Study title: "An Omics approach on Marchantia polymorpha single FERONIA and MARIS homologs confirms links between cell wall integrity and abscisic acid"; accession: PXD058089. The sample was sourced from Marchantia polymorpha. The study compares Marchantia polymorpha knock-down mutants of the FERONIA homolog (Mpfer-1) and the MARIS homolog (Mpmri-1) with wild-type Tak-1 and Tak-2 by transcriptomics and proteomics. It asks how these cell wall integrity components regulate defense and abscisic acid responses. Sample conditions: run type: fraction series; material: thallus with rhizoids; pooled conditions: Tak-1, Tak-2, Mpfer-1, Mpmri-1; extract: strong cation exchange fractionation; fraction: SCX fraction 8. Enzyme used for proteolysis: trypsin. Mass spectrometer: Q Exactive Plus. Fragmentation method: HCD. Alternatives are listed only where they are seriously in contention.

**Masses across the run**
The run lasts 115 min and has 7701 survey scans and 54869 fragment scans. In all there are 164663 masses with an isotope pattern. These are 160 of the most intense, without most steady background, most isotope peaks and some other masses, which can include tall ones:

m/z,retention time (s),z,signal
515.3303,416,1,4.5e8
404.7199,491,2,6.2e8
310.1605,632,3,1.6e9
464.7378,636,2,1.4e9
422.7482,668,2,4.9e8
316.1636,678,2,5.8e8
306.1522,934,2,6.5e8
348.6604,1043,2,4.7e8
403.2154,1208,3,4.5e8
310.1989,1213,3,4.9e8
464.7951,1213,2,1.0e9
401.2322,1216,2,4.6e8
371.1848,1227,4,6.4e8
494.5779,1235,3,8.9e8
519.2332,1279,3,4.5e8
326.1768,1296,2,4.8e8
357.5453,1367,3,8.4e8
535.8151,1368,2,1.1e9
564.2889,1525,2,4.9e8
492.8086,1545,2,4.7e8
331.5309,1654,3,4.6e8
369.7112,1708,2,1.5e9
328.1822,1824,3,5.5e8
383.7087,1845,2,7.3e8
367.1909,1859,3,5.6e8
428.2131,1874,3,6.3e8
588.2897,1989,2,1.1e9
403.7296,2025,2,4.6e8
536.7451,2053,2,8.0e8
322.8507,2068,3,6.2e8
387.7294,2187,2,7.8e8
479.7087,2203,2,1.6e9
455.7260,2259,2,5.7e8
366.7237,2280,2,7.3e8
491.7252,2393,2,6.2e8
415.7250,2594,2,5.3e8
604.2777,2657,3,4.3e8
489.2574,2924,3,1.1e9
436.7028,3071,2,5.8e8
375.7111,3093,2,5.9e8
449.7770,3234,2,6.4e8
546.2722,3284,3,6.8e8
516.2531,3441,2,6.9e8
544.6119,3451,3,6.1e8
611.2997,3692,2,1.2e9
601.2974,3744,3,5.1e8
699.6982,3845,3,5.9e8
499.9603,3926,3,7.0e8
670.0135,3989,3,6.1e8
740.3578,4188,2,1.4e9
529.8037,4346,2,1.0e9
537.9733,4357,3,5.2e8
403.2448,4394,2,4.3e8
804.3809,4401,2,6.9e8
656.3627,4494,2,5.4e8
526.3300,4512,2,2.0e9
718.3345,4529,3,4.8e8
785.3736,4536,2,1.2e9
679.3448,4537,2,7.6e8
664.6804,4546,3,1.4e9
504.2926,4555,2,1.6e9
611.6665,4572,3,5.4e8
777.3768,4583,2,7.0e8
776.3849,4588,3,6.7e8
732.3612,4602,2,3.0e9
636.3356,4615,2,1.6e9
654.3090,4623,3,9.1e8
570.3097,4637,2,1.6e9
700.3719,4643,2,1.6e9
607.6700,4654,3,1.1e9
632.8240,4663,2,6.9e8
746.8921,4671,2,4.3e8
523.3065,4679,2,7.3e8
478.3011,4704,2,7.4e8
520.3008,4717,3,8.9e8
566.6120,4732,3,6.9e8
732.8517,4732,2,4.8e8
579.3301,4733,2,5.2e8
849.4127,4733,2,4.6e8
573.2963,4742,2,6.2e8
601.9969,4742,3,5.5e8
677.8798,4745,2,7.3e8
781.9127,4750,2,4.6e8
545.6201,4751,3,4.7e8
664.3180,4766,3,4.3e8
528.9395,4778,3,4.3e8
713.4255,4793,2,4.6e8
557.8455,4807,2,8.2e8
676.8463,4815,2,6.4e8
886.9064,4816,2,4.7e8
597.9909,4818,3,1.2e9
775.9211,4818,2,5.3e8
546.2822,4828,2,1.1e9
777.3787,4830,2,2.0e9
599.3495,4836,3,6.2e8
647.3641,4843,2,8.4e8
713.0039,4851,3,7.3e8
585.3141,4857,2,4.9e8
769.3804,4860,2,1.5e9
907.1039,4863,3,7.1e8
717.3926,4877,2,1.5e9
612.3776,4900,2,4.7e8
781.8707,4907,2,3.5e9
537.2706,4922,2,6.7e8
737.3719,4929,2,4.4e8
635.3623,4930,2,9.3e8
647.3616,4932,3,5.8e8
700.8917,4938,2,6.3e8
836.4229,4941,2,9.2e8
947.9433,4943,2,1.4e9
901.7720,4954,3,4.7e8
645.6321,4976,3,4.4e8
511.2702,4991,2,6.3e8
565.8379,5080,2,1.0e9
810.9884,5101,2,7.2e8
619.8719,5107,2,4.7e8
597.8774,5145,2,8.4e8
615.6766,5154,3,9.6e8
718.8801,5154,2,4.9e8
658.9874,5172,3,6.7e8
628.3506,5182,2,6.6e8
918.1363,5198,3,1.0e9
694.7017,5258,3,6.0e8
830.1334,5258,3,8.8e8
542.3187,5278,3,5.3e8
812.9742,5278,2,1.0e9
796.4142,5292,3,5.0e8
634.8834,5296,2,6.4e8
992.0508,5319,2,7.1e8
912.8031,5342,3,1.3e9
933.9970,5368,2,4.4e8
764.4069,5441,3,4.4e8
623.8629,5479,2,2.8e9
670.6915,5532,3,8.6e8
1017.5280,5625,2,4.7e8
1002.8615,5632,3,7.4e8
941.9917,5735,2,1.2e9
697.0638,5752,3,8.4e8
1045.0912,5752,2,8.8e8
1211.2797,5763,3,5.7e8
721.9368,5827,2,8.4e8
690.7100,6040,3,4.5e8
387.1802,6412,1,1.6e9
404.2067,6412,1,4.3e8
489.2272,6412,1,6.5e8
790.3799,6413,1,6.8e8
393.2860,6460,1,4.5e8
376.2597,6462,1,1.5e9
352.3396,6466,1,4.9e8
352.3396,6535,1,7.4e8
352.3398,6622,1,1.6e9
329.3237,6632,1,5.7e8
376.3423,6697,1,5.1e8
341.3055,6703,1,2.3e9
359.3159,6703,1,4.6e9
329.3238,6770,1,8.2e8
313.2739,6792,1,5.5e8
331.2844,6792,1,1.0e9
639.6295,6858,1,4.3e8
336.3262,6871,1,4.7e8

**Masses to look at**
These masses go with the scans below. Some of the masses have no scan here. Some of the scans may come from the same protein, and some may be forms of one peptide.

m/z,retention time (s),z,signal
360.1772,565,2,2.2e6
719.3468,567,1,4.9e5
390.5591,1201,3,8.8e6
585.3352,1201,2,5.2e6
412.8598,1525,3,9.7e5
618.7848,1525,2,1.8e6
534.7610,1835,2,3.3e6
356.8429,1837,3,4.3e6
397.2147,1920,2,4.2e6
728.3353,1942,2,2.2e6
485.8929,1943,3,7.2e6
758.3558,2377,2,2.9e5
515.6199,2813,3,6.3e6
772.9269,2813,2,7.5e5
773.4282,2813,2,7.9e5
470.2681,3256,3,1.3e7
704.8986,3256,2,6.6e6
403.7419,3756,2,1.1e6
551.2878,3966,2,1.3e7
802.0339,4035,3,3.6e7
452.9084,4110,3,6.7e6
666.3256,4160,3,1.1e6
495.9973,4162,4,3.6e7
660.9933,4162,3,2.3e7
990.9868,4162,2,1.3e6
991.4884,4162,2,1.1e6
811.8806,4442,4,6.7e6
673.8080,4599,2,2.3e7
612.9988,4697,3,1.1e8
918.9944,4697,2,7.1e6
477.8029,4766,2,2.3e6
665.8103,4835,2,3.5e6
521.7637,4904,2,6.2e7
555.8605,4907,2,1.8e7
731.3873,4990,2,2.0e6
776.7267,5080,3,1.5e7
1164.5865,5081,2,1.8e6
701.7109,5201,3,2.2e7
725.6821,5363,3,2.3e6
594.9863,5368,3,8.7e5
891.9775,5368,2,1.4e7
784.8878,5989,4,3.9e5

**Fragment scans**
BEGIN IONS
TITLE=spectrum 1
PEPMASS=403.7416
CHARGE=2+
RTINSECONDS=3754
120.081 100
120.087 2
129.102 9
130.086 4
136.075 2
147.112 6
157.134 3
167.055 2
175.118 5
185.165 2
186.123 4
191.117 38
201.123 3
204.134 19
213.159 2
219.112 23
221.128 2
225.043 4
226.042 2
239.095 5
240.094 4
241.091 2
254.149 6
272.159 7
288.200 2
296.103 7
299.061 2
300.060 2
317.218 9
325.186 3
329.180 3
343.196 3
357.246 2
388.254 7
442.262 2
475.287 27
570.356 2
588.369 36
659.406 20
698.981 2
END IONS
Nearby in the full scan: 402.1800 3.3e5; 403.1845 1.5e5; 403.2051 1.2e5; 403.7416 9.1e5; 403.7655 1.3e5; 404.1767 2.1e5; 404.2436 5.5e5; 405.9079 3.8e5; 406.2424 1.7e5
Proposed peptide: FAISALGK 99%
Assigned peaks: 147.112 y1; 204.134 y2; 317.218 y3; 388.254 y4; 475.287 y5; 588.369 y6; 659.406 y7; 219.112 b2; 129.102 y1-H2O; 130.086 y1-NH3; 186.123 y2-H2O; 570.356 y6-H2O; 191.117 a2; 201.123 internal IS; 254.149 internal AIS-H2O; 272.159 internal AIS; 329.180 internal SALG; 343.196 internal AISA; 120.081 imm(F)

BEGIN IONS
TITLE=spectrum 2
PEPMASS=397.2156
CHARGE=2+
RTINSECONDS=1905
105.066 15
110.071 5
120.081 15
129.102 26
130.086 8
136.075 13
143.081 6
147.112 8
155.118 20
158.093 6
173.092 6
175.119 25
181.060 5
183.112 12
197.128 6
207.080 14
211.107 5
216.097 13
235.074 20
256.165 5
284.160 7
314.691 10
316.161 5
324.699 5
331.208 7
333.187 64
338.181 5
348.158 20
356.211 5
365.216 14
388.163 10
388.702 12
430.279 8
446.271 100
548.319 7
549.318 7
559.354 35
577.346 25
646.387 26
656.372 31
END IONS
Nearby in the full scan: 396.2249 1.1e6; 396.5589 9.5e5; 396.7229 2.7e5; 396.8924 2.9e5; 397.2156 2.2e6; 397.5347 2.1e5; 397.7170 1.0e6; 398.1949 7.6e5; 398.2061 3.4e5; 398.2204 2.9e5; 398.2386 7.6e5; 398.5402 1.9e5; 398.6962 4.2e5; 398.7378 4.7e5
Proposed peptide: M(ox)SILGTR 99%
Assigned peaks: 175.119 y1; 333.187 y3; 446.271 y4; 559.354 y5; 646.387 y6; 235.074 b2; 348.158 b3; 158.093 y1-NH3; 316.161 y3-NH3; 314.691 y6-H2O 2+; 284.160 b3-CH4SO; 207.080 a2; 365.216 precursor-CH4SO 2+; 388.702 precursor-NH3 2+

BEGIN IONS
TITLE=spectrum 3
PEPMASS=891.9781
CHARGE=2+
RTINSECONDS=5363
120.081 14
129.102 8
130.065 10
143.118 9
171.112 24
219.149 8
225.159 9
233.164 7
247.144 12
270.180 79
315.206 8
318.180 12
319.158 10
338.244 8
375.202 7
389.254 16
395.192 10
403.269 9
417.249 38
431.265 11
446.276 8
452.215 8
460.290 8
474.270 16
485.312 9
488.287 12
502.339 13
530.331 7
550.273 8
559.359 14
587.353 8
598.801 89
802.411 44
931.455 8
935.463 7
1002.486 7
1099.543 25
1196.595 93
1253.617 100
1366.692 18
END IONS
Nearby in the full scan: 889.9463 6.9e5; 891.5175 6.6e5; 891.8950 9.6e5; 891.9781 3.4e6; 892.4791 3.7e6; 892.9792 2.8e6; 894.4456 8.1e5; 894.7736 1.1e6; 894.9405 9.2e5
Proposed peptide: GIVFLGPPAEPMAALGDK 99%
Assigned peaks: 319.158 y3; 802.411 y8; 931.455 y9; 1002.486 y10; 1099.543 y11; 550.273 y11 2+; 1196.595 y12; 598.801 y12 2+; 1253.617 y13; 1366.692 y14; 171.112 b2; 270.180 b3; 417.249 b4; 530.331 b5; 587.353 b6; 129.102 y1-H2O; 143.118 a2; 389.254 a4; 502.339 a5; 559.359 a6; 219.149 internal VF-CO; 247.144 internal VF; 318.180 internal FLG; 395.192 internal PPAE; 120.081 imm(F)

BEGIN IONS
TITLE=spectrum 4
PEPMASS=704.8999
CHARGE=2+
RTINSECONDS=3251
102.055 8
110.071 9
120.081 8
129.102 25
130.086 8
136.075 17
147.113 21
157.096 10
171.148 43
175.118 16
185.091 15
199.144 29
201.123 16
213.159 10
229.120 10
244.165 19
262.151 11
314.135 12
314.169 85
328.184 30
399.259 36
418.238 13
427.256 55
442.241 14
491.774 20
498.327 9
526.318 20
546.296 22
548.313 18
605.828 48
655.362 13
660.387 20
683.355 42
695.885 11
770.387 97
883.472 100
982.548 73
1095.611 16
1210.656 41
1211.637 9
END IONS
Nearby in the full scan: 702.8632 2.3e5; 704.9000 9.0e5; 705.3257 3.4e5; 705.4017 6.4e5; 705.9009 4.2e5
Proposed peptide: VVDIVLSHQGVSR 99%
Assigned peaks: 175.118 y1; 262.151 y2; 418.238 y4; 546.296 y5; 683.355 y6; 770.387 y7; 883.472 y8; 442.241 y8 2+; 982.548 y9; 491.774 y9 2+; 1095.611 y10; 548.313 y10 2+; 1210.656 y11; 605.828 y11 2+; 655.362 y12 2+; 199.144 b2; 314.169 b3; 427.256 b4; 526.318 b5; 171.148 a2; 399.259 a4; 498.327 a5; 695.885 precursor-H2O 2+; 129.102 internal GV-CO; 157.096 internal GV; 201.123 internal LS; 213.159 internal IV; 229.120 internal DI; 328.184 internal VDI; 110.071 imm(H)

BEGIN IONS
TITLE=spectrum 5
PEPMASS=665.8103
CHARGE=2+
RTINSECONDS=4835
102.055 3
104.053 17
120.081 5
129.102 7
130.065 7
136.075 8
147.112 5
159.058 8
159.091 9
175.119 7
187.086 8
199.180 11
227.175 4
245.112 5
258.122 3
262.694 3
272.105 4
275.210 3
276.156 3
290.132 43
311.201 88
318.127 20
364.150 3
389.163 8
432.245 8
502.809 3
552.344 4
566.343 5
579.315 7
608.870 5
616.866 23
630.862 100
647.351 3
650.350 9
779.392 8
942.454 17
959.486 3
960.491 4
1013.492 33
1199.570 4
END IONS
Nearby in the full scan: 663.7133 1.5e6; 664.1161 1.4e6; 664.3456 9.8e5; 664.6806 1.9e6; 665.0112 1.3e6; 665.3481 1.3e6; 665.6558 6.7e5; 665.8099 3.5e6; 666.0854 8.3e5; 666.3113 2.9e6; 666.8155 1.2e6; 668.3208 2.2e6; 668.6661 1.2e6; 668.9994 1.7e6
Proposed peptide: MWAYEAFGVEK 99%
Assigned peaks: 147.112 y1; 276.156 y2; 432.245 y4; 579.315 y5; 650.350 y6; 779.392 y7; 942.454 y8; 1013.492 y9; 1199.570 y10; 318.127 b2; 389.163 b3; 129.102 y1-H2O; 290.132 a2; 364.150 internal AYE; 102.055 imm(E); 104.053 imm(M); 120.081 imm(F); 136.075 imm(Y); 159.091 imm(W)

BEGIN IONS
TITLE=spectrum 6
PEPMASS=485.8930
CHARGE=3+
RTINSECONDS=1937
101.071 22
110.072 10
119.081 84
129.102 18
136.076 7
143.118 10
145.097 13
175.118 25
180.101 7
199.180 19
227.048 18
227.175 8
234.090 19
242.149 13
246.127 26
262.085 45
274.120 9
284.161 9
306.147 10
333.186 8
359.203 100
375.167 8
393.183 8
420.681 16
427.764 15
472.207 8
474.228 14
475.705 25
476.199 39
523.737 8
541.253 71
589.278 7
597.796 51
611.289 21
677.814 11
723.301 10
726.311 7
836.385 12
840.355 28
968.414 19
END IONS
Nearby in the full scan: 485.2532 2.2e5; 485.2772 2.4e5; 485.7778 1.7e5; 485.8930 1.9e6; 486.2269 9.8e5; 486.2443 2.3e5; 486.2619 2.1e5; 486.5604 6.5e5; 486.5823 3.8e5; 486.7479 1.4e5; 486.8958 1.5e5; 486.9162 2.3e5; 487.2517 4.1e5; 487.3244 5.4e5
Proposed peptide: TC(cam)LLQNDHDPSR 99%
Assigned peaks: 175.118 y1; 359.203 y3; 474.228 y4; 611.289 y5; 306.147 y5 2+; 726.311 y6; 840.355 y7; 420.681 y7 2+; 968.414 y8; 541.253 y9 2+; 597.796 y10 2+; 677.814 y11 2+; 262.085 b2; 375.167 b3; 475.705 y8-H2O 2+; 476.199 y8-NH3 2+; 589.278 y10-NH3 2+; 234.090 a2; 199.180 internal LL-CO; 227.175 internal LL; 242.149 internal LQ; 246.127 internal C(cam)L-CO; 274.120 internal C(cam)L; 101.071 imm(Q); 110.072 imm(H)

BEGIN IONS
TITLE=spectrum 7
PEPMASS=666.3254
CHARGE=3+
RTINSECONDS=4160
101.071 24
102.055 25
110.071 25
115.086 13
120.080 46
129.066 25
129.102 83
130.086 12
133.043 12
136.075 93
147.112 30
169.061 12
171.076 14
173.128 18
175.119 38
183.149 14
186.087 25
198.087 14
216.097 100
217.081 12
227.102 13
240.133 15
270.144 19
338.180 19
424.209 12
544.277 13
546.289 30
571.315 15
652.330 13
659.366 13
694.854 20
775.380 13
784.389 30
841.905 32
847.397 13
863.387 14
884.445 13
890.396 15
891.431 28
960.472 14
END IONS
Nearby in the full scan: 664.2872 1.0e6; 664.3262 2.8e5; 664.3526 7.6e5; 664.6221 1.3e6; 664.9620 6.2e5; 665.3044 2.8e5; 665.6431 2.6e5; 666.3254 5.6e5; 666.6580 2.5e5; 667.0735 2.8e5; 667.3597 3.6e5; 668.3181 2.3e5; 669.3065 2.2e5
Proposed peptide: no reliable match

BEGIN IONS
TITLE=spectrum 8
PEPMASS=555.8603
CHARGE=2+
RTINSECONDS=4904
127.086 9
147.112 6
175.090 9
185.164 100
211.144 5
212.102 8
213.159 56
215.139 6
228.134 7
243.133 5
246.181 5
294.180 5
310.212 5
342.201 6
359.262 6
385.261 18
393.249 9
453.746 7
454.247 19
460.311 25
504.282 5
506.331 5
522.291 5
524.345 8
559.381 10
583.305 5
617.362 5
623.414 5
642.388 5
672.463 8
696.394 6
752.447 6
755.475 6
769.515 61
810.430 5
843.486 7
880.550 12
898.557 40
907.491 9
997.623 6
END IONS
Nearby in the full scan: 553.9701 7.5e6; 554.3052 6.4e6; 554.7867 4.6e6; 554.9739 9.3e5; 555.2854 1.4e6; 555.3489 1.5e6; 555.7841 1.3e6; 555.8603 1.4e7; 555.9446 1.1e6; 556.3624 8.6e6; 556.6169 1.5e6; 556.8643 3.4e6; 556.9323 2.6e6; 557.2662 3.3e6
Proposed peptide: LVEPLVTLVK 99%
Assigned peaks: 147.112 y1; 246.181 y2; 359.262 y3; 460.311 y4; 559.381 y5; 672.463 y6; 769.515 y7; 385.261 y7 2+; 898.557 y8; 997.623 y9; 213.159 b2; 342.201 b3; 752.447 b7; 880.550 y8-H2O; 185.164 a2; 211.144 internal PL; 215.139 internal TL; 310.212 internal PLV; 524.345 internal PLVTL; 623.414 internal PLVTLV

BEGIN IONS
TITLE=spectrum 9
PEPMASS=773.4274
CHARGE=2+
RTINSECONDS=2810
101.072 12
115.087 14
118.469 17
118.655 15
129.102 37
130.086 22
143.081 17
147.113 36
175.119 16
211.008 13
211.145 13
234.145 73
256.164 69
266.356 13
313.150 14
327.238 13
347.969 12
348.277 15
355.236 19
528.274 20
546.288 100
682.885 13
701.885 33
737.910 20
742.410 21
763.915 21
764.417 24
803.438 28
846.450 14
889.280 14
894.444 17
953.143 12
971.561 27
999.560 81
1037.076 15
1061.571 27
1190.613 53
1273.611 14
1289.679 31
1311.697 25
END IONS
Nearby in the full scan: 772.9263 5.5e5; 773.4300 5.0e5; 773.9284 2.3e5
Proposed peptide: AALVEYRPVPSQSK via the M+1 peak 99%
Assigned peaks: 147.113 y1; 234.145 y2; 546.288 y5; 742.410 y7; 1061.571 y9; 1190.613 y10; 1289.679 y11; 701.885 y12 2+; 143.081 b2; 256.164 b3; 355.236 b4; 803.438 b7; 999.560 b9; 1311.697 b12; 129.102 y1-H2O; 130.086 y1-NH3; 528.274 y5-H2O; 115.087 a2; 327.238 a4; 971.561 a9; 763.915 precursor-H2O 2+; 764.417 precursor-NH3 2+; 313.150 internal PSQ; 101.072 imm(Q)

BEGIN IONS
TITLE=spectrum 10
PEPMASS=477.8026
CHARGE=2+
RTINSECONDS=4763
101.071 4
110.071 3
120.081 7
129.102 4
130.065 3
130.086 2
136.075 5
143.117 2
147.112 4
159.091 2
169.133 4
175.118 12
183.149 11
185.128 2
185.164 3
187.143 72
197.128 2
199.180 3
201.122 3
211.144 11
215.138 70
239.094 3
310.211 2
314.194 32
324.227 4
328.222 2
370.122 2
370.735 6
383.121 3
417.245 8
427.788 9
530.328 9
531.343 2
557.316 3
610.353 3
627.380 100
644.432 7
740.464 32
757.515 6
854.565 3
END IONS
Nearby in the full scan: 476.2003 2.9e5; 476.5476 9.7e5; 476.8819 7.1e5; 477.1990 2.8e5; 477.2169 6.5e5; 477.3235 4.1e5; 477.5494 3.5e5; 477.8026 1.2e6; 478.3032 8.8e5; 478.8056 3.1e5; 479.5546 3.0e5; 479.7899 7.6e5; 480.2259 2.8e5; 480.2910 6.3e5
Proposed peptide: TLLPLIER 99%
Assigned peaks: 175.118 y1; 417.245 y3; 530.328 y4; 627.380 y5; 314.194 y5 2+; 740.464 y6; 370.735 y6 2+; 215.138 b2; 328.222 b3; 610.353 y5-NH3; 197.128 b2-H2O; 310.211 b3-H2O; 187.143 a2; 183.149 internal LP-CO; 211.144 internal LP; 324.227 internal LLP

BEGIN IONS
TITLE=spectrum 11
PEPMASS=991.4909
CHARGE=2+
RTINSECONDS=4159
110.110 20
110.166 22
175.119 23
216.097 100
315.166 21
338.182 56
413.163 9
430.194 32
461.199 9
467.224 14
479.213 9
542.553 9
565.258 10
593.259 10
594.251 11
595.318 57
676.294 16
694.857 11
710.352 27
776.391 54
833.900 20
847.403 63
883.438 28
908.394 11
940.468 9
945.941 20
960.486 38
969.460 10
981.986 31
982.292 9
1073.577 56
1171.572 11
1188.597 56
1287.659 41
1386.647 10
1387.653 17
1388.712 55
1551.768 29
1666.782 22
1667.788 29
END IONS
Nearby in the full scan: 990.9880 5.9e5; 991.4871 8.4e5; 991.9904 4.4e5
Proposed peptide: TNVDYTVDLLHDKEYR via the M+1 peak 99%
Assigned peaks: 175.119 y1; 338.182 y2; 467.224 y3; 595.318 y4; 710.352 y5; 847.403 y6; 960.486 y7; 1073.577 y8; 1188.597 y9; 1287.659 y10; 1388.712 y11; 694.857 y11 2+; 1551.768 y12; 776.391 y12 2+; 1666.782 y13; 833.900 y13 2+; 883.438 y14 2+; 940.468 y15 2+; 216.097 b2; 315.166 b3; 430.194 b4; 593.259 b5; 908.394 b8; 1386.647 b12; 1171.572 y9-NH3; 413.163 b4-NH3; 676.294 b6-H2O; 565.258 a5; 981.986 precursor-H2O 2+; 479.213 internal VDYT; 1387.653 b12 iso1; 1667.788 y13 iso1

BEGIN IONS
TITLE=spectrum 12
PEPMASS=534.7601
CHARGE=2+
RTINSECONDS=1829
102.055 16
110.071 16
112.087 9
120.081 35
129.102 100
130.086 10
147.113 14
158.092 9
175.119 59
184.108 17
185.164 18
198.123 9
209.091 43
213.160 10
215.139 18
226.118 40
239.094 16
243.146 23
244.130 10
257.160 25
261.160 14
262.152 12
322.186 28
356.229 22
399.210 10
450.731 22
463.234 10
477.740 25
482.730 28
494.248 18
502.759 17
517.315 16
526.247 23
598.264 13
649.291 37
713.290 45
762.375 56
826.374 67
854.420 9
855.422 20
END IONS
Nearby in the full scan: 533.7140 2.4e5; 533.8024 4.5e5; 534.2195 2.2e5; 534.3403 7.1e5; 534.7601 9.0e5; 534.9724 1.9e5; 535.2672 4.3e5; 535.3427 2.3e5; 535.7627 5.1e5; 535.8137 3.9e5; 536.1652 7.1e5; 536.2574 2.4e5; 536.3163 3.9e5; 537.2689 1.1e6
Proposed peptide: NKLDM(ox)EFR 99%
Assigned peaks: 175.119 y1; 322.186 y2; 598.264 y4; 713.290 y5; 826.374 y6; 477.740 y7 2+; 243.146 b2; 356.229 b3; 158.092 y1-NH3; 649.291 y5-CH4SO; 762.375 y6-CH4SO; 226.118 b2-NH3; 502.759 precursor-CH4SO 2+; 526.247 precursor-NH3 2+; 102.055 imm(E); 112.087 imm(R-NH3); 120.081 imm(F)

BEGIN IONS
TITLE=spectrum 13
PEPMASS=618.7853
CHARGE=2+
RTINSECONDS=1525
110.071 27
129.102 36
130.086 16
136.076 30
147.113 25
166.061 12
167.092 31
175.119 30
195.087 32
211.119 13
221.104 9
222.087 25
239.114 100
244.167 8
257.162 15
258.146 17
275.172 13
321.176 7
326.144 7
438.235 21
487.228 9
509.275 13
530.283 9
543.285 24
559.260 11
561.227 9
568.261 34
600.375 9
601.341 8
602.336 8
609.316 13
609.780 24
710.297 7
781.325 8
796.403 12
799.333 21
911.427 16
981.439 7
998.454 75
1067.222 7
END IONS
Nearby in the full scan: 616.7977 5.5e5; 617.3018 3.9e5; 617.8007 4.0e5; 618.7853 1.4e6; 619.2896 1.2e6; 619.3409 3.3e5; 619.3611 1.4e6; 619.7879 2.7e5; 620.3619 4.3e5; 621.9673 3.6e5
Proposed peptide: THSDTWAYQK 99%
Assigned peaks: 147.113 y1; 275.172 y2; 438.235 y3; 509.275 y4; 796.403 y6; 911.427 y7; 998.454 y8; 568.261 y9 2+; 239.114 b2; 326.144 b3; 799.333 b7; 129.102 y1-H2O; 130.086 y1-NH3; 257.162 y2-H2O; 258.146 y2-NH3; 981.439 y8-NH3; 559.260 y9-H2O 2+; 221.104 b2-H2O; 710.297 b6-H2O; 781.325 b7-H2O; 211.119 a2; 609.780 precursor-H2O 2+; 110.071 imm(H); 136.076 imm(Y)

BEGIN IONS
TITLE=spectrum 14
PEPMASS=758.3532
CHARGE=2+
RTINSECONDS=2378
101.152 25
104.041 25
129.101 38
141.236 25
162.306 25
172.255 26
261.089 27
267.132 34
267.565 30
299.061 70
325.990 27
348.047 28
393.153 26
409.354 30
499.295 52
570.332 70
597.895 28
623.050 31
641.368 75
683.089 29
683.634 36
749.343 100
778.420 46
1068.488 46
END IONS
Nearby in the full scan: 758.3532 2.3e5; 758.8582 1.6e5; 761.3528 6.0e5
Proposed peptide: EMTSSMAHAAPQVR 85%
Assigned peaks: 499.295 y4; 570.332 y5; 641.368 y6; 778.420 y7; 261.089 b2; 749.343 precursor-H2O 2+

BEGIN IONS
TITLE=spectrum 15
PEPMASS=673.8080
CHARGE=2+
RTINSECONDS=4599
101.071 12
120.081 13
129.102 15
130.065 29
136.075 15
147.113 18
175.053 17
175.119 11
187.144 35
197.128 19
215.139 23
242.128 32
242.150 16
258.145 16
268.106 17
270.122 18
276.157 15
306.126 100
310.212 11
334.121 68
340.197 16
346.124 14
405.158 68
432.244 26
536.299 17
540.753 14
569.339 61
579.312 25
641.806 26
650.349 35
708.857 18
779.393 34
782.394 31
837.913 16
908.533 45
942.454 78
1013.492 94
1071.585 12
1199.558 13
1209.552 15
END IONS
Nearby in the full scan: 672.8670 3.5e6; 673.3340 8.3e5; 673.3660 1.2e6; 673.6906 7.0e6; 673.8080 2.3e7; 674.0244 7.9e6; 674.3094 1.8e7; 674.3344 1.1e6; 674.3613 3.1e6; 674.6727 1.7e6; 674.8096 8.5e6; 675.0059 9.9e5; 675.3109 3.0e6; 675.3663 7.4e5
Relative to scan 5, this peptide measures about 16.00 Da heavier. The peaks in common include scan 5's y1, y2, y4, y5, y6, y7, y8 and y9. Moved by the same mass: scan 5's b2 to 334.121, b3 to 405.158.
Proposed peptide: M(ox)WAYEAFGVEK 99%
Assigned peaks: 147.113 y1; 276.157 y2; 432.244 y4; 579.312 y5; 650.349 y6; 779.393 y7; 942.454 y8; 1013.492 y9; 334.121 b2; 405.158 b3; 129.102 y1-H2O; 258.145 y2-H2O; 270.122 b2-CH4SO; 306.126 a2; 641.806 precursor-CH4SO 2+; 120.081 imm(F); 136.075 imm(Y)

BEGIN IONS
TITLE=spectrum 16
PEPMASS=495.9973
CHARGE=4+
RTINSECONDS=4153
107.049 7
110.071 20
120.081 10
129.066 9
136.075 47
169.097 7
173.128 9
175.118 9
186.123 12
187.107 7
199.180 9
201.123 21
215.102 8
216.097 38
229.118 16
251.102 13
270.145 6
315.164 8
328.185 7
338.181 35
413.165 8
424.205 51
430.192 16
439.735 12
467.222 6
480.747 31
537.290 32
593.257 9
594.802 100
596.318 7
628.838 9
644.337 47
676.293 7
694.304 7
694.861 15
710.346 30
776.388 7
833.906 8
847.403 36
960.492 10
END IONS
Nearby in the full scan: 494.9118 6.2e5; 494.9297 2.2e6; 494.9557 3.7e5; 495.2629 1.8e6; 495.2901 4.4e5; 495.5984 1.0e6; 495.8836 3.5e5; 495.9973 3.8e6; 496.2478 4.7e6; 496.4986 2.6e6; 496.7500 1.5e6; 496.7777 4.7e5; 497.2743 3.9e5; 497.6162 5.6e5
Proposed peptide: TNVDYTVDLLHDKEYR 99%
Assigned peaks: 175.118 y1; 338.181 y2; 467.222 y3; 710.346 y5; 847.403 y6; 424.205 y6 2+; 960.492 y7; 480.747 y7 2+; 537.290 y8 2+; 594.802 y9 2+; 644.337 y10 2+; 694.861 y11 2+; 776.388 y12 2+; 833.906 y13 2+; 216.097 b2; 315.164 b3; 430.192 b4; 593.257 b5; 694.304 b6; 413.165 b4-NH3; 676.293 b6-H2O; 173.128 internal TV-CO; 187.107 internal VD-CO; 201.123 internal TV; 215.102 internal VD; 229.118 internal DL; 328.185 internal VDL; 110.071 imm(H); 136.075 imm(Y)

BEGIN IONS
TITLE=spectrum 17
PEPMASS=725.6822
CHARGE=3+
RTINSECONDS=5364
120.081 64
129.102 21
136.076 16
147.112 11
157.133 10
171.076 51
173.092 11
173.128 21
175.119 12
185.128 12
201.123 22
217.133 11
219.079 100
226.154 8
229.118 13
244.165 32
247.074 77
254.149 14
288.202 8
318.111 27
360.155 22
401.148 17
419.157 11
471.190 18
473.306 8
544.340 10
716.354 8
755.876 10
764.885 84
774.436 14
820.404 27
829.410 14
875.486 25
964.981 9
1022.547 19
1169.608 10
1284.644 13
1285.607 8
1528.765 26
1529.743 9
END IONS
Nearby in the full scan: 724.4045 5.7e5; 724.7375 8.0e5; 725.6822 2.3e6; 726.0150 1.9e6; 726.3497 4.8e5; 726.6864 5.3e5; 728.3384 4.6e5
Proposed peptide: DMATVEPFDFFTTEATKPK 99%
Assigned peaks: 147.112 y1; 244.165 y2; 473.306 y4; 544.340 y5; 774.436 y7; 875.486 y8; 1022.547 y9; 1169.608 y10; 1284.644 y11; 716.354 y12 2+; 1528.765 y13; 764.885 y13 2+; 829.410 y14 2+; 964.981 y17 2+; 247.074 b2; 318.111 b3; 419.157 b4; 129.102 y1-H2O; 226.154 y2-H2O; 755.876 y13-H2O 2+; 820.404 y14-H2O 2+; 401.148 b4-H2O; 219.079 a2; 173.092 internal AT; 173.128 internal TV-CO; 201.123 internal TV; 229.118 internal VE; 360.155 internal PFD; 120.081 imm(F)

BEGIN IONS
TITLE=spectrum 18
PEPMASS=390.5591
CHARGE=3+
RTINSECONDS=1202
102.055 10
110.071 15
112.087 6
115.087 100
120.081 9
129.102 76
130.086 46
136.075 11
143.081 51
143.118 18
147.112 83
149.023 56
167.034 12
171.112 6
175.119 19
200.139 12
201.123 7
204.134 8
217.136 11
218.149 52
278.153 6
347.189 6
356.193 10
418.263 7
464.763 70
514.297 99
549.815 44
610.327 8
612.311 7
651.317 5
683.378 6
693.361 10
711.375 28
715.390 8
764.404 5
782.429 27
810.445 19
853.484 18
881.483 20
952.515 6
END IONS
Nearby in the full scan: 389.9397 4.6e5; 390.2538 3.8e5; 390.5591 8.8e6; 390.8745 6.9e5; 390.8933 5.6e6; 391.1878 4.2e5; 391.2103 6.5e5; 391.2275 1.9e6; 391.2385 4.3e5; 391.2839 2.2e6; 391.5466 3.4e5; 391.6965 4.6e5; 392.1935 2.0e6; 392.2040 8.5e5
Proposed peptide: AAVGRPAETVAK 99%
Assigned peaks: 147.112 y1; 218.149 y2; 418.263 y4; 715.390 y7; 464.763 y9 2+; 514.297 y10 2+; 549.815 y11 2+; 143.081 b2; 952.515 b10; 129.102 y1-H2O; 130.086 y1-NH3; 200.139 y2-H2O; 201.123 y2-NH3; 853.484 y8-H2O; 115.087 a2; 143.118 internal AV-CO; 171.112 internal AV; 102.055 imm(E); 112.087 imm(R-NH3)

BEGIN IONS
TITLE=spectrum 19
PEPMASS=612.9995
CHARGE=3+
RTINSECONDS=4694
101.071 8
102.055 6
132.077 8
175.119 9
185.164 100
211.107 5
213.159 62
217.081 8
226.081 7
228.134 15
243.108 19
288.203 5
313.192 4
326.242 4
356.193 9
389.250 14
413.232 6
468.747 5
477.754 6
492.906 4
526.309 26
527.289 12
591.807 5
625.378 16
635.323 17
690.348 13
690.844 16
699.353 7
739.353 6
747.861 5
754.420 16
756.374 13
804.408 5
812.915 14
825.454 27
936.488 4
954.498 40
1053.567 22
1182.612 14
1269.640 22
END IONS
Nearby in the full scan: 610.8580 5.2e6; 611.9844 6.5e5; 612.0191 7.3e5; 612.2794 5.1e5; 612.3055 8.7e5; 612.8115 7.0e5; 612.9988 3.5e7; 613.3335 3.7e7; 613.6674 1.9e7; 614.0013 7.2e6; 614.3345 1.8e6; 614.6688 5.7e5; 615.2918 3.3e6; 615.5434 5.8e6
Proposed peptide: LVLNQSEVEAEVHTLR 99%
Assigned peaks: 175.119 y1; 288.203 y2; 389.250 y3; 526.309 y4; 625.378 y5; 313.192 y5 2+; 754.420 y6; 825.454 y7; 413.232 y7 2+; 954.498 y8; 477.754 y8 2+; 1053.567 y9; 527.289 y9 2+; 1182.612 y10; 591.807 y10 2+; 1269.640 y11; 635.323 y11 2+; 699.353 y12 2+; 756.374 y13 2+; 812.915 y14 2+; 213.159 b2; 326.242 b3; 936.488 y8-H2O; 468.747 y8-H2O 2+; 690.348 y12-H2O 2+; 690.844 y12-NH3 2+; 747.861 y13-NH3 2+; 804.408 y14-NH3 2+; 185.164 a2; 217.081 internal SE; 228.134 internal LN; 243.108 internal NQ; 356.193 internal LNQ; 101.071 imm(Q); 102.055 imm(E)

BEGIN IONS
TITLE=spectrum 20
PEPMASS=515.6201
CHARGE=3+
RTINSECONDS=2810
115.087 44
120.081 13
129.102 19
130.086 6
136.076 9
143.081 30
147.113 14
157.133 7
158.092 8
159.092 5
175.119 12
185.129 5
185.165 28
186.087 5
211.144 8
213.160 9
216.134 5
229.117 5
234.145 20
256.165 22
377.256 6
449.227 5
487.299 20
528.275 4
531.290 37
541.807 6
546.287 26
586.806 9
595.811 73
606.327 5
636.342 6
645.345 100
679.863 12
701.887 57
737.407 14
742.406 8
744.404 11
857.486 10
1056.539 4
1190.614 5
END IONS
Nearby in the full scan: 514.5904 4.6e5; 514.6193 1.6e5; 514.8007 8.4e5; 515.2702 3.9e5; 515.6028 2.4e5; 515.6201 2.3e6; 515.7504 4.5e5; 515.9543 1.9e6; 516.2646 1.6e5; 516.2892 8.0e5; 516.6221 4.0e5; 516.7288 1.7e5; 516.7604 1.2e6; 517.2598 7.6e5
Proposed peptide: AALVEYRPVPSQSK 99%
Assigned peaks: 147.113 y1; 234.145 y2; 546.287 y5; 742.406 y7; 531.290 y9 2+; 1190.614 y10; 595.811 y10 2+; 701.887 y12 2+; 737.407 y13 2+; 143.081 b2; 256.165 b3; 129.102 y1-H2O; 130.086 y1-NH3; 216.134 y2-H2O; 528.275 y5-H2O; 586.806 y10-H2O 2+; 636.342 y11-H2O 2+; 115.087 a2; 157.133 internal AL-CO; 185.129 internal AL; 185.165 internal LV-CO; 213.160 internal LV; 229.117 internal VE; 136.076 imm(Y)

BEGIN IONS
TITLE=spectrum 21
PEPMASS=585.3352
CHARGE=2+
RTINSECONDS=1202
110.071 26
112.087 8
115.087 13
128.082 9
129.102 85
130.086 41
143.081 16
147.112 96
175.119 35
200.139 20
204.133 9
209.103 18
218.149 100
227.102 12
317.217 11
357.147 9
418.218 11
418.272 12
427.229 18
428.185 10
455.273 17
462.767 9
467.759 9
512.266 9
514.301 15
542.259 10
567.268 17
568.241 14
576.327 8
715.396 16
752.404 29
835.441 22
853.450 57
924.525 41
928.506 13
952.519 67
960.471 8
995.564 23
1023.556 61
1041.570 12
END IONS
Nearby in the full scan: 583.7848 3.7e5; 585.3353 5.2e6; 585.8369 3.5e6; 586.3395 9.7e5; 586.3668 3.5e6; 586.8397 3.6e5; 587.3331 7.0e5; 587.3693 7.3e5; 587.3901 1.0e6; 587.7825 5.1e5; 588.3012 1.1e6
Same neutral mass as scan 18, at another charge and at about the same time. Shared peaks include that scan's b2, b10, y1, y2, y7 and y10 2+.
Proposed peptide: AAVGRPAETVAK 99%
Assigned peaks: 147.112 y1; 218.149 y2; 317.217 y3; 715.396 y7; 514.301 y10 2+; 143.081 b2; 455.273 b5; 752.404 b8; 853.450 b9; 427.229 b9 2+; 952.519 b10; 1023.556 b11; 129.102 y1-H2O; 130.086 y1-NH3; 200.139 y2-H2O; 835.441 b9-H2O; 467.759 b10-H2O 2+; 115.087 a2; 924.525 a10; 995.564 a11; 576.327 precursor-H2O 2+; 112.087 imm(R-NH3)

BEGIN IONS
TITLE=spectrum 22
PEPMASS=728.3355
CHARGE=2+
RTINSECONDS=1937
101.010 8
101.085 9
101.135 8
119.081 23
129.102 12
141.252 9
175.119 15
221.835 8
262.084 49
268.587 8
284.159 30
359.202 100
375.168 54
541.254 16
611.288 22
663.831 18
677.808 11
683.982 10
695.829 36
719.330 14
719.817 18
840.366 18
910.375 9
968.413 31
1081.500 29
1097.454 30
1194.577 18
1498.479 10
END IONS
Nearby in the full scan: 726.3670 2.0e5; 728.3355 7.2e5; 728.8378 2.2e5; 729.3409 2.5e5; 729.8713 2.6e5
Same neutral mass as scan 6, in a different charge state and at about the same time. Shared peaks include that scan's b3, y1, y3, y5, y7, y8, y9 2+ and y11 2+.
Proposed peptide: TC(cam)LLQNDHDPSR 99%
Assigned peaks: 175.119 y1; 359.202 y3; 611.288 y5; 840.366 y7; 968.413 y8; 1081.500 y9; 541.254 y9 2+; 1194.577 y10; 677.808 y11 2+; 262.084 b2; 375.168 b3; 1097.454 b9; 719.330 precursor-H2O 2+; 719.817 precursor-NH3 2+

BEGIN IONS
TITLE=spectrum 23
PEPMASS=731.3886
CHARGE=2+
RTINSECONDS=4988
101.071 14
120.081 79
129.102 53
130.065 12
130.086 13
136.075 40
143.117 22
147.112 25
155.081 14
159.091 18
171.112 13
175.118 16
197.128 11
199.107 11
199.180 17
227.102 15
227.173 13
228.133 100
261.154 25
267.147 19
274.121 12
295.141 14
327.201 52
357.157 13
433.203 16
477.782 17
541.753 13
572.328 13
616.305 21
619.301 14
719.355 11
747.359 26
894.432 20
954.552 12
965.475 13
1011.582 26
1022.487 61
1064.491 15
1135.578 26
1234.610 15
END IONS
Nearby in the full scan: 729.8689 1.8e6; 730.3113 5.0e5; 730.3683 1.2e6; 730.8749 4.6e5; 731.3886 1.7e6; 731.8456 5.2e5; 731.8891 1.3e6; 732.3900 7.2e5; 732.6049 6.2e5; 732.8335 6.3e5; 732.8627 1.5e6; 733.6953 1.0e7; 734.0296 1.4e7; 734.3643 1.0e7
Proposed peptide: LNVLGAFGASVGDNK 99%
Assigned peaks: 147.112 y1; 261.154 y2; 433.203 y4; 619.301 y6; 747.359 y8; 894.432 y9; 965.475 y10; 1022.487 y11; 1135.578 y12; 228.133 b2; 327.201 b3; 129.102 y1-H2O; 130.086 y1-NH3; 143.117 internal LG-CO; 171.112 internal LG; 120.081 imm(F)

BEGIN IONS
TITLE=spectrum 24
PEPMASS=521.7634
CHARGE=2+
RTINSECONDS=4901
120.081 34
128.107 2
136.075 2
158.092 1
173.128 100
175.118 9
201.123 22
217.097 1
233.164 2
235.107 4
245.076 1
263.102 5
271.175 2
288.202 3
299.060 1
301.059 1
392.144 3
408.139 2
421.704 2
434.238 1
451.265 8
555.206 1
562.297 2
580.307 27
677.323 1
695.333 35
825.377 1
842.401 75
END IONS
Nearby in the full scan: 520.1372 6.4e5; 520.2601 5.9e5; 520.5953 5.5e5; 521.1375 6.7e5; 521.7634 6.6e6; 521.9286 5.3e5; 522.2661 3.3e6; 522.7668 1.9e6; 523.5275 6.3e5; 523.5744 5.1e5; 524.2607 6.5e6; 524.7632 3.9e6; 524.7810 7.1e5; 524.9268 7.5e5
Proposed peptide: SLFDEYLR 99%
Assigned peaks: 175.118 y1; 288.202 y2; 451.265 y3; 580.307 y4; 695.333 y5; 842.401 y6; 421.704 y6 2+; 201.123 b2; 158.092 y1-NH3; 271.175 y2-NH3; 434.238 y3-NH3; 562.297 y4-H2O; 677.323 y5-H2O; 825.377 y6-NH3; 173.128 a2; 235.107 internal FD-CO; 245.076 internal DE; 263.102 internal FD; 392.144 internal FDE; 408.139 internal DEY; 555.206 internal FDEY; 120.081 imm(F); 136.075 imm(Y)

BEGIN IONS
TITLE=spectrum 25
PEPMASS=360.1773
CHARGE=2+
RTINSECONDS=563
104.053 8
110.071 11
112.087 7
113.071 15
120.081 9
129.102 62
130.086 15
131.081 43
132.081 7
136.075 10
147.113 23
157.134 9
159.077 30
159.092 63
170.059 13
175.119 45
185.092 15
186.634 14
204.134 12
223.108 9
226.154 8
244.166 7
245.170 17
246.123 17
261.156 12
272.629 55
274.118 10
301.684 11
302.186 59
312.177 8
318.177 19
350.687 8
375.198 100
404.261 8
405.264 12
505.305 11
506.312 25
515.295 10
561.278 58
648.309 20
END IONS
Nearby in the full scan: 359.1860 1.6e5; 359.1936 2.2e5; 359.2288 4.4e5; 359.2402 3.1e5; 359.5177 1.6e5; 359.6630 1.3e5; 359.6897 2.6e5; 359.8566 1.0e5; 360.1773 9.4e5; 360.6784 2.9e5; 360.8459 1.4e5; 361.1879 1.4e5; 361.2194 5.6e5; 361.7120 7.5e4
Proposed peptide: ASWGGGGK 99%
Assigned peaks: 147.113 y1; 204.134 y2; 261.156 y3; 318.177 y4; 375.198 y5; 561.278 y6; 648.309 y7; 159.077 b2; 129.102 y1-H2O; 130.086 y1-NH3; 272.629 y6-NH3 2+; 131.081 a2; 246.123 internal SW-CO; 274.118 internal SW; 159.092 imm(W)

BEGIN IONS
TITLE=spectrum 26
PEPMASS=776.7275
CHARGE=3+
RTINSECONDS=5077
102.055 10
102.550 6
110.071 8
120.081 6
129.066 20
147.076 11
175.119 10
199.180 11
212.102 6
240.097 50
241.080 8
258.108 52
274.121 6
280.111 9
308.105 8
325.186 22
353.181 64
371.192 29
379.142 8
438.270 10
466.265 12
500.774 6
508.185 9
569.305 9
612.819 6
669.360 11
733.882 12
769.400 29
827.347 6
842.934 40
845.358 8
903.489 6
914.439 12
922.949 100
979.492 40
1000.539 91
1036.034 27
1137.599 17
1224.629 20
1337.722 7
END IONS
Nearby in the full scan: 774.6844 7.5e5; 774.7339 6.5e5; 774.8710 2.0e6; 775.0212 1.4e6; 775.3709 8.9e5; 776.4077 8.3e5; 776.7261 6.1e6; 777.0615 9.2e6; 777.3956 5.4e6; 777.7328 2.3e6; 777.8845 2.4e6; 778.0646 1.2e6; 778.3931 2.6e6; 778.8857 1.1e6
Proposed peptide: EQLIC(cam)FAELSHPSQSELALR 99%
Assigned peaks: 175.119 y1; 903.489 y8; 1000.539 y9; 500.774 y9 2+; 1137.599 y10; 569.305 y10 2+; 1224.629 y11; 612.819 y11 2+; 1337.722 y12; 669.360 y12 2+; 733.882 y13 2+; 769.400 y14 2+; 842.934 y15 2+; 922.949 y16 2+; 979.492 y17 2+; 1036.034 y18 2+; 258.108 b2; 371.192 b3; 914.439 y16-NH3 2+; 240.097 b2-H2O; 241.080 b2-NH3; 353.181 b3-H2O; 466.265 b4-H2O; 102.055 a1; 274.121 internal IC(cam); 280.111 internal C(cam)F-CO; 308.105 internal C(cam)F; 379.142 internal C(cam)FA; 508.185 internal C(cam)FAE; 110.071 imm(H); 120.081 imm(F)

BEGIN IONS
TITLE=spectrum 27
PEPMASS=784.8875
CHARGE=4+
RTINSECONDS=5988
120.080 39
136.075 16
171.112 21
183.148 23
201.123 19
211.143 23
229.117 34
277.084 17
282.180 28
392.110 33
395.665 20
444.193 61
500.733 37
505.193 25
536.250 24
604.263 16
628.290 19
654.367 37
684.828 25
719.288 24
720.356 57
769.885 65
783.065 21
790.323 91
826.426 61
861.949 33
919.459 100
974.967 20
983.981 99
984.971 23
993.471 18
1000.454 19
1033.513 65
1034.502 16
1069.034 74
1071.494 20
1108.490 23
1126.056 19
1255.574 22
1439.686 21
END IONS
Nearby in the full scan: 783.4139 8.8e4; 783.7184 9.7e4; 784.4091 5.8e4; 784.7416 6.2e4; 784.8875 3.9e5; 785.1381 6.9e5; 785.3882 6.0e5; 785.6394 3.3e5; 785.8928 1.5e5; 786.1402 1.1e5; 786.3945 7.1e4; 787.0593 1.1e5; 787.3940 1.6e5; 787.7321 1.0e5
Proposed peptide: M(ox)EDLVDAPLAVEDALVALFDHSDHTLQR 99%
Assigned peaks: 654.367 y5; 993.471 y8; 1255.574 y10; 628.290 y10 2+; 684.828 y11 2+; 1439.686 y12; 720.356 y12 2+; 769.885 y13 2+; 826.426 y14 2+; 861.949 y15 2+; 919.459 y16 2+; 983.981 y17 2+; 1033.513 y18 2+; 1069.034 y19 2+; 783.065 y21 3+; 277.084 b2; 392.110 b3; 505.193 b4; 604.263 b5; 719.288 b6; 790.323 b7; 1000.454 b9; 1071.494 b10; 974.967 y17-H2O 2+; 171.112 internal AV; 183.148 internal PL-CO; 201.123 internal DL-CO; 211.143 internal PL; 229.117 internal DL; 282.180 internal APL; 120.080 imm(F)

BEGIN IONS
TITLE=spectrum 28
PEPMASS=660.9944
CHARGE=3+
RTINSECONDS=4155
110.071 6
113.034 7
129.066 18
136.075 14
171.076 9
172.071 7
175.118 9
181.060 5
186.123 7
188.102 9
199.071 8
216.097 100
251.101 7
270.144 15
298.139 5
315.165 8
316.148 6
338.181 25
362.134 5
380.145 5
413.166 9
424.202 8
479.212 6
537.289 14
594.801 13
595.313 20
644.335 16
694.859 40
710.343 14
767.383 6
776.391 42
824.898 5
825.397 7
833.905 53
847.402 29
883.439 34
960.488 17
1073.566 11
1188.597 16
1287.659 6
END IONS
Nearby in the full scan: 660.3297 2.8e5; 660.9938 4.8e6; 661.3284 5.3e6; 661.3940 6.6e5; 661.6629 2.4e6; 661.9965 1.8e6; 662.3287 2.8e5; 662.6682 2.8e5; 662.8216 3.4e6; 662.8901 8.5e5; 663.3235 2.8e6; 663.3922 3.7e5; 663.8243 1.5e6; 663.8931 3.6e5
Same neutral mass as scan 16, at another charge and at about the same time. Recurring here: that scan's y6 2+, y7, y8 2+, y9 2+, y10 2+, y11 2+, y12 2+ and y13 2+.
Proposed peptide: TNVDYTVDLLHDKEYR 99%
Assigned peaks: 175.118 y1; 338.181 y2; 595.313 y4; 710.343 y5; 847.402 y6; 424.202 y6 2+; 960.488 y7; 1073.566 y8; 537.289 y8 2+; 1188.597 y9; 594.801 y9 2+; 1287.659 y10; 644.335 y10 2+; 694.859 y11 2+; 776.391 y12 2+; 833.905 y13 2+; 883.439 y14 2+; 216.097 b2; 315.165 b3; 767.383 y12-H2O 2+; 824.898 y13-H2O 2+; 825.397 y13-NH3 2+; 199.071 b2-NH3; 298.139 b3-NH3; 413.166 b4-NH3; 188.102 a2; 316.148 internal TVD; 362.134 internal DYT-H2O; 380.145 internal DYT; 479.212 internal VDYT; 110.071 imm(H); 136.075 imm(Y)

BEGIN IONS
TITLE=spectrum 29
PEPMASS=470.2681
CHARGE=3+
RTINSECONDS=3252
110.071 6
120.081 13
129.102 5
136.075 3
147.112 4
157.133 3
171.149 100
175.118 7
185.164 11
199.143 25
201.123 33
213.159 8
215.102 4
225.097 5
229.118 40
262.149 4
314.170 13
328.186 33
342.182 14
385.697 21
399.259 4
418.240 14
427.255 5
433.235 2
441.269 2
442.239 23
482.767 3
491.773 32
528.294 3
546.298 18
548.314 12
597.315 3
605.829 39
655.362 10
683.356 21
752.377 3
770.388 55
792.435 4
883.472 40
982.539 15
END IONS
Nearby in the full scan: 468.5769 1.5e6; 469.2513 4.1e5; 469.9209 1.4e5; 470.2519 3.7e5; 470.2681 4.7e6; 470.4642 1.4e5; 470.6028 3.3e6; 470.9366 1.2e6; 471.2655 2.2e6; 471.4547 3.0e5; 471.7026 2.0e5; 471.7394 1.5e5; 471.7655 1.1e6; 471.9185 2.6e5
Same neutral mass as scan 4, in a different charge state and at about the same time. Recurring here: that scan's y7, y8, y8 2+, y9, y9 2+, y10 2+, y11 2+ and y12 2+.
Proposed peptide: VVDIVLSHQGVSR 99%
Assigned peaks: 175.118 y1; 262.149 y2; 418.240 y4; 546.298 y5; 683.356 y6; 342.182 y6 2+; 770.388 y7; 385.697 y7 2+; 883.472 y8; 442.239 y8 2+; 982.539 y9; 491.773 y9 2+; 548.314 y10 2+; 605.829 y11 2+; 655.362 y12 2+; 199.143 b2; 314.170 b3; 427.255 b4; 752.377 y7-H2O; 433.235 y8-H2O 2+; 482.767 y9-H2O 2+; 597.315 y11-NH3 2+; 171.149 a2; 399.259 a4; 185.164 internal IV-CO; 201.123 internal LS; 213.159 internal IV; 215.102 internal VD; 225.097 internal SH; 229.118 internal DI; 328.186 internal VDI; 441.269 internal DIVL; 110.071 imm(H)

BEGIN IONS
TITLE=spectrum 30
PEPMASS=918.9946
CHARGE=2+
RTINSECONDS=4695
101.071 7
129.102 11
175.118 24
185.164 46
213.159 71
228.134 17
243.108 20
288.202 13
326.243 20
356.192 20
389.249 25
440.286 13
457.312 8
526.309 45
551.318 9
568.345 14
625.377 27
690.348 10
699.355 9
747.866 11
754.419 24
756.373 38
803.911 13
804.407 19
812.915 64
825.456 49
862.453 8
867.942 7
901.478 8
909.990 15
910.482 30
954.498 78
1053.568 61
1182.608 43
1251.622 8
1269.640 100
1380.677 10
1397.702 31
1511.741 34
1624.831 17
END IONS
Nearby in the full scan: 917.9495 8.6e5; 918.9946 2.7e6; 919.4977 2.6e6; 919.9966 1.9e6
Same neutral mass as scan 19, at another charge and at about the same time. Shared peaks include scan 19's y7, y8, y9, y10, y11, y12 2+, y13 2+ and y14 2+.
Proposed peptide: LVLNQSEVEAEVHTLR 99%
Assigned peaks: 175.118 y1; 288.202 y2; 389.249 y3; 526.309 y4; 625.377 y5; 754.419 y6; 825.456 y7; 954.498 y8; 1053.568 y9; 1182.608 y10; 1269.640 y11; 1397.702 y12; 699.355 y12 2+; 1511.741 y13; 756.373 y13 2+; 1624.831 y14; 812.915 y14 2+; 862.453 y15 2+; 213.159 b2; 326.243 b3; 440.286 b4; 568.345 b5; 1251.622 y11-H2O; 1380.677 y12-NH3; 690.348 y12-H2O 2+; 747.866 y13-NH3 2+; 803.911 y14-H2O 2+; 804.407 y14-NH3 2+; 551.318 b5-NH3; 185.164 a2; 909.990 precursor-H2O 2+; 910.482 precursor-NH3 2+; 228.134 internal LN; 243.108 internal NQ; 356.192 internal LNQ; 101.071 imm(Q)

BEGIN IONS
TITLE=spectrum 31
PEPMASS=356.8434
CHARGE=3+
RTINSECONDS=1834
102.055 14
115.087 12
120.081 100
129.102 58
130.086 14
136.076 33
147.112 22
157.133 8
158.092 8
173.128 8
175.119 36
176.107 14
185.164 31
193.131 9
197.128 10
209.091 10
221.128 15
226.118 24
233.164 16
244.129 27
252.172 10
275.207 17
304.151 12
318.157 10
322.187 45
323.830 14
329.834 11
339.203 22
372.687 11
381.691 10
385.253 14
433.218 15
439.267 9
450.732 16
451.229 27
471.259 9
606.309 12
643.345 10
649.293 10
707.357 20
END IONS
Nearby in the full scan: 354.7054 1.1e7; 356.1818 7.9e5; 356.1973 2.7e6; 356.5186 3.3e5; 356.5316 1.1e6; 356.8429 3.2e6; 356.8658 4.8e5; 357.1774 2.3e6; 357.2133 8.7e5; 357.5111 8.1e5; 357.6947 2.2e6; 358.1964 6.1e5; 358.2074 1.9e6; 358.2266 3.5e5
Proposed peptide: NKLDM(ox)EFR 95%
Assigned peaks: 175.119 y1; 322.187 y2; 451.229 y3; 226.118 y3 2+; 471.259 b4; 158.092 y1-NH3; 433.218 y3-H2O; 649.293 y5-CH4SO; 339.203 b3-NH3; 102.055 imm(E); 120.081 imm(F)

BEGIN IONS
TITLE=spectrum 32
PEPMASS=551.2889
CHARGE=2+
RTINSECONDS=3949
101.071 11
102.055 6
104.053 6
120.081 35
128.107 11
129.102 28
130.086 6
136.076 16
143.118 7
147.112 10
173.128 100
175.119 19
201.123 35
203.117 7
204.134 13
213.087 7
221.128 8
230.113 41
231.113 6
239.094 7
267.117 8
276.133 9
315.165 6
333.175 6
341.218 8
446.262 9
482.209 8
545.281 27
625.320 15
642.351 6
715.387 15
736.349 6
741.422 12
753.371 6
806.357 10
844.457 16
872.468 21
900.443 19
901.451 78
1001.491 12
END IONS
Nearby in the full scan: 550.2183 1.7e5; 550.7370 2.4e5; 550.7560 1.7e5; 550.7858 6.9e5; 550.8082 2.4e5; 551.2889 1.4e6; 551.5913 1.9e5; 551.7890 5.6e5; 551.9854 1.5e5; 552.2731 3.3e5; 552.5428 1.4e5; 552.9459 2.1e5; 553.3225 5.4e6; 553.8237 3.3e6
Proposed peptide: TVGEGLPSWR 90%
Assigned peaks: 175.119 y1; 545.281 y4; 715.387 y6; 901.451 y8; 201.123 b2; 173.128 a2; 102.055 imm(E)

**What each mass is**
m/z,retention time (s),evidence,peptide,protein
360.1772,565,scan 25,ASWGGGGK,Uncharacterized protein (A0A176WL04)
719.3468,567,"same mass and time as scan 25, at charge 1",ASWGGGGK,Uncharacterized protein (A0A176WL04)
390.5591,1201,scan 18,AAVGRPAETVAK,Proteasome activator subunit 4 (A0A176VSX2)
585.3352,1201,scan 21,AAVGRPAETVAK,Proteasome activator subunit 4 (A0A176VSX2)
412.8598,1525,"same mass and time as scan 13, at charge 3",THSDTWAYQK,Proteasome activator subunit 4 (A0A176VSX2)
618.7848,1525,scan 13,THSDTWAYQK,Proteasome activator subunit 4 (A0A176VSX2)
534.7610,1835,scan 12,NKLDM(ox)EFR,Uncharacterized protein (A0A176WL04)
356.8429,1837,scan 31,NKLDM(ox)EFR,Uncharacterized protein (A0A176WL04)
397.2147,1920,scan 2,M(ox)SILGTR,Uncharacterized protein (A0A176WL04)
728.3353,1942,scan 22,TC(cam)LLQNDHDPSR,Uncharacterized protein (A0A176WL04)
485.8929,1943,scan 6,TC(cam)LLQNDHDPSR,Uncharacterized protein (A0A176WL04)
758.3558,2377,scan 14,EMTSSMAHAAPQVR,Proteasome activator subunit 4 (A0A176VSX2)
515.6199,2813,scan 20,AALVEYRPVPSQSK,Proteasome activator subunit 4 (A0A176VSX2)
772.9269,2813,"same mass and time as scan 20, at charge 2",AALVEYRPVPSQSK,Proteasome activator subunit 4 (A0A176VSX2)
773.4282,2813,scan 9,AALVEYRPVPSQSK via the M+1 peak,Proteasome activator subunit 4 (A0A176VSX2)
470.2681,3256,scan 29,VVDIVLSHQGVSR,Uncharacterized protein (A0A176WL04)
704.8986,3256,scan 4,VVDIVLSHQGVSR,Uncharacterized protein (A0A176WL04)
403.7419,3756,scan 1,FAISALGK,Proteasome activator subunit 4 (A0A176VSX2)
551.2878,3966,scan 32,TVGEGLPSWR,Uncharacterized protein (A0A176WL04)
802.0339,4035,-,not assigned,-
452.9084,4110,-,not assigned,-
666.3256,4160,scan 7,not assigned,-
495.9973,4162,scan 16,TNVDYTVDLLHDKEYR,Uncharacterized protein (A0A176WL04)
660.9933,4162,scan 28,TNVDYTVDLLHDKEYR,Uncharacterized protein (A0A176WL04)
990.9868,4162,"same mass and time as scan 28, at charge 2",TNVDYTVDLLHDKEYR,Uncharacterized protein (A0A176WL04)
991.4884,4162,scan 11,TNVDYTVDLLHDKEYR via the M+1 peak,Uncharacterized protein (A0A176WL04)
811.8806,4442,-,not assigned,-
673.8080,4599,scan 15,M(ox)WAYEAFGVEK,Uncharacterized protein (A0A176WL04)
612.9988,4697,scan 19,LVLNQSEVEAEVHTLR,Uncharacterized protein (A0A176WL04)
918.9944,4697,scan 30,LVLNQSEVEAEVHTLR,Uncharacterized protein (A0A176WL04)
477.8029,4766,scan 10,TLLPLIER,Proteasome activator subunit 4 (A0A176VSX2)
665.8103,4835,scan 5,MWAYEAFGVEK,Uncharacterized protein (A0A176WL04)
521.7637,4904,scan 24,SLFDEYLR,Uncharacterized protein (A0A176WL04)
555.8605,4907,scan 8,LVEPLVTLVK,Uncharacterized protein (A0A176WL04)
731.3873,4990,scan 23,LNVLGAFGASVGDNK,Proteasome activator subunit 4 (A0A176VSX2)
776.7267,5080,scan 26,EQLIC(cam)FAELSHPSQSELALR,Uncharacterized protein (A0A176WL04)
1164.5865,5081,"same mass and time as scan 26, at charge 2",EQLIC(cam)FAELSHPSQSELALR,Uncharacterized protein (A0A176WL04)
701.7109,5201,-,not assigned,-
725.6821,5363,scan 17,DMATVEPFDFFTTEATKPK,Uncharacterized protein (A0A176WL04)
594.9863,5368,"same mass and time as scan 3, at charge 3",GIVFLGPPAEPMAALGDK,Uncharacterized protein (A0A176WL04)
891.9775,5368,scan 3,GIVFLGPPAEPMAALGDK,Uncharacterized protein (A0A176WL04)
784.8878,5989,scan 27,M(ox)EDLVDAPLAVEDALVALFDHSDHTLQR,Uncharacterized protein (A0A176WL04)

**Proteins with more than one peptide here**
- Scans 1, 9, 10, 13, 14, 18, 20, 21 and 23: 7 peptides of Proteasome activator subunit 4 (AXG93_1217s1220, A0A176VSX2). These scans cover residues 389-396, 896-910, 1049-1056, 1481-1494, 1505-1518, 1570-1581 and 1912-1921 of its 1943 residues.
- Scans 2, 3, 4, 5, 6, 8, 11, 12, 15, 16, 17, 19, 22, 24, 25, 26, 27, 28, 29, 30, 31 and 32: 15 peptides of Uncharacterized protein (AXG93_399s1250, A0A176WL04). These scans cover residues 56-66, 143-160, 224-231, 396-424, 511-526, 617-632, 664-675, 818-824, 831-838, 879-888, 904-911, 939-951, 973-992 and 1041-1068 of its 2243 residues.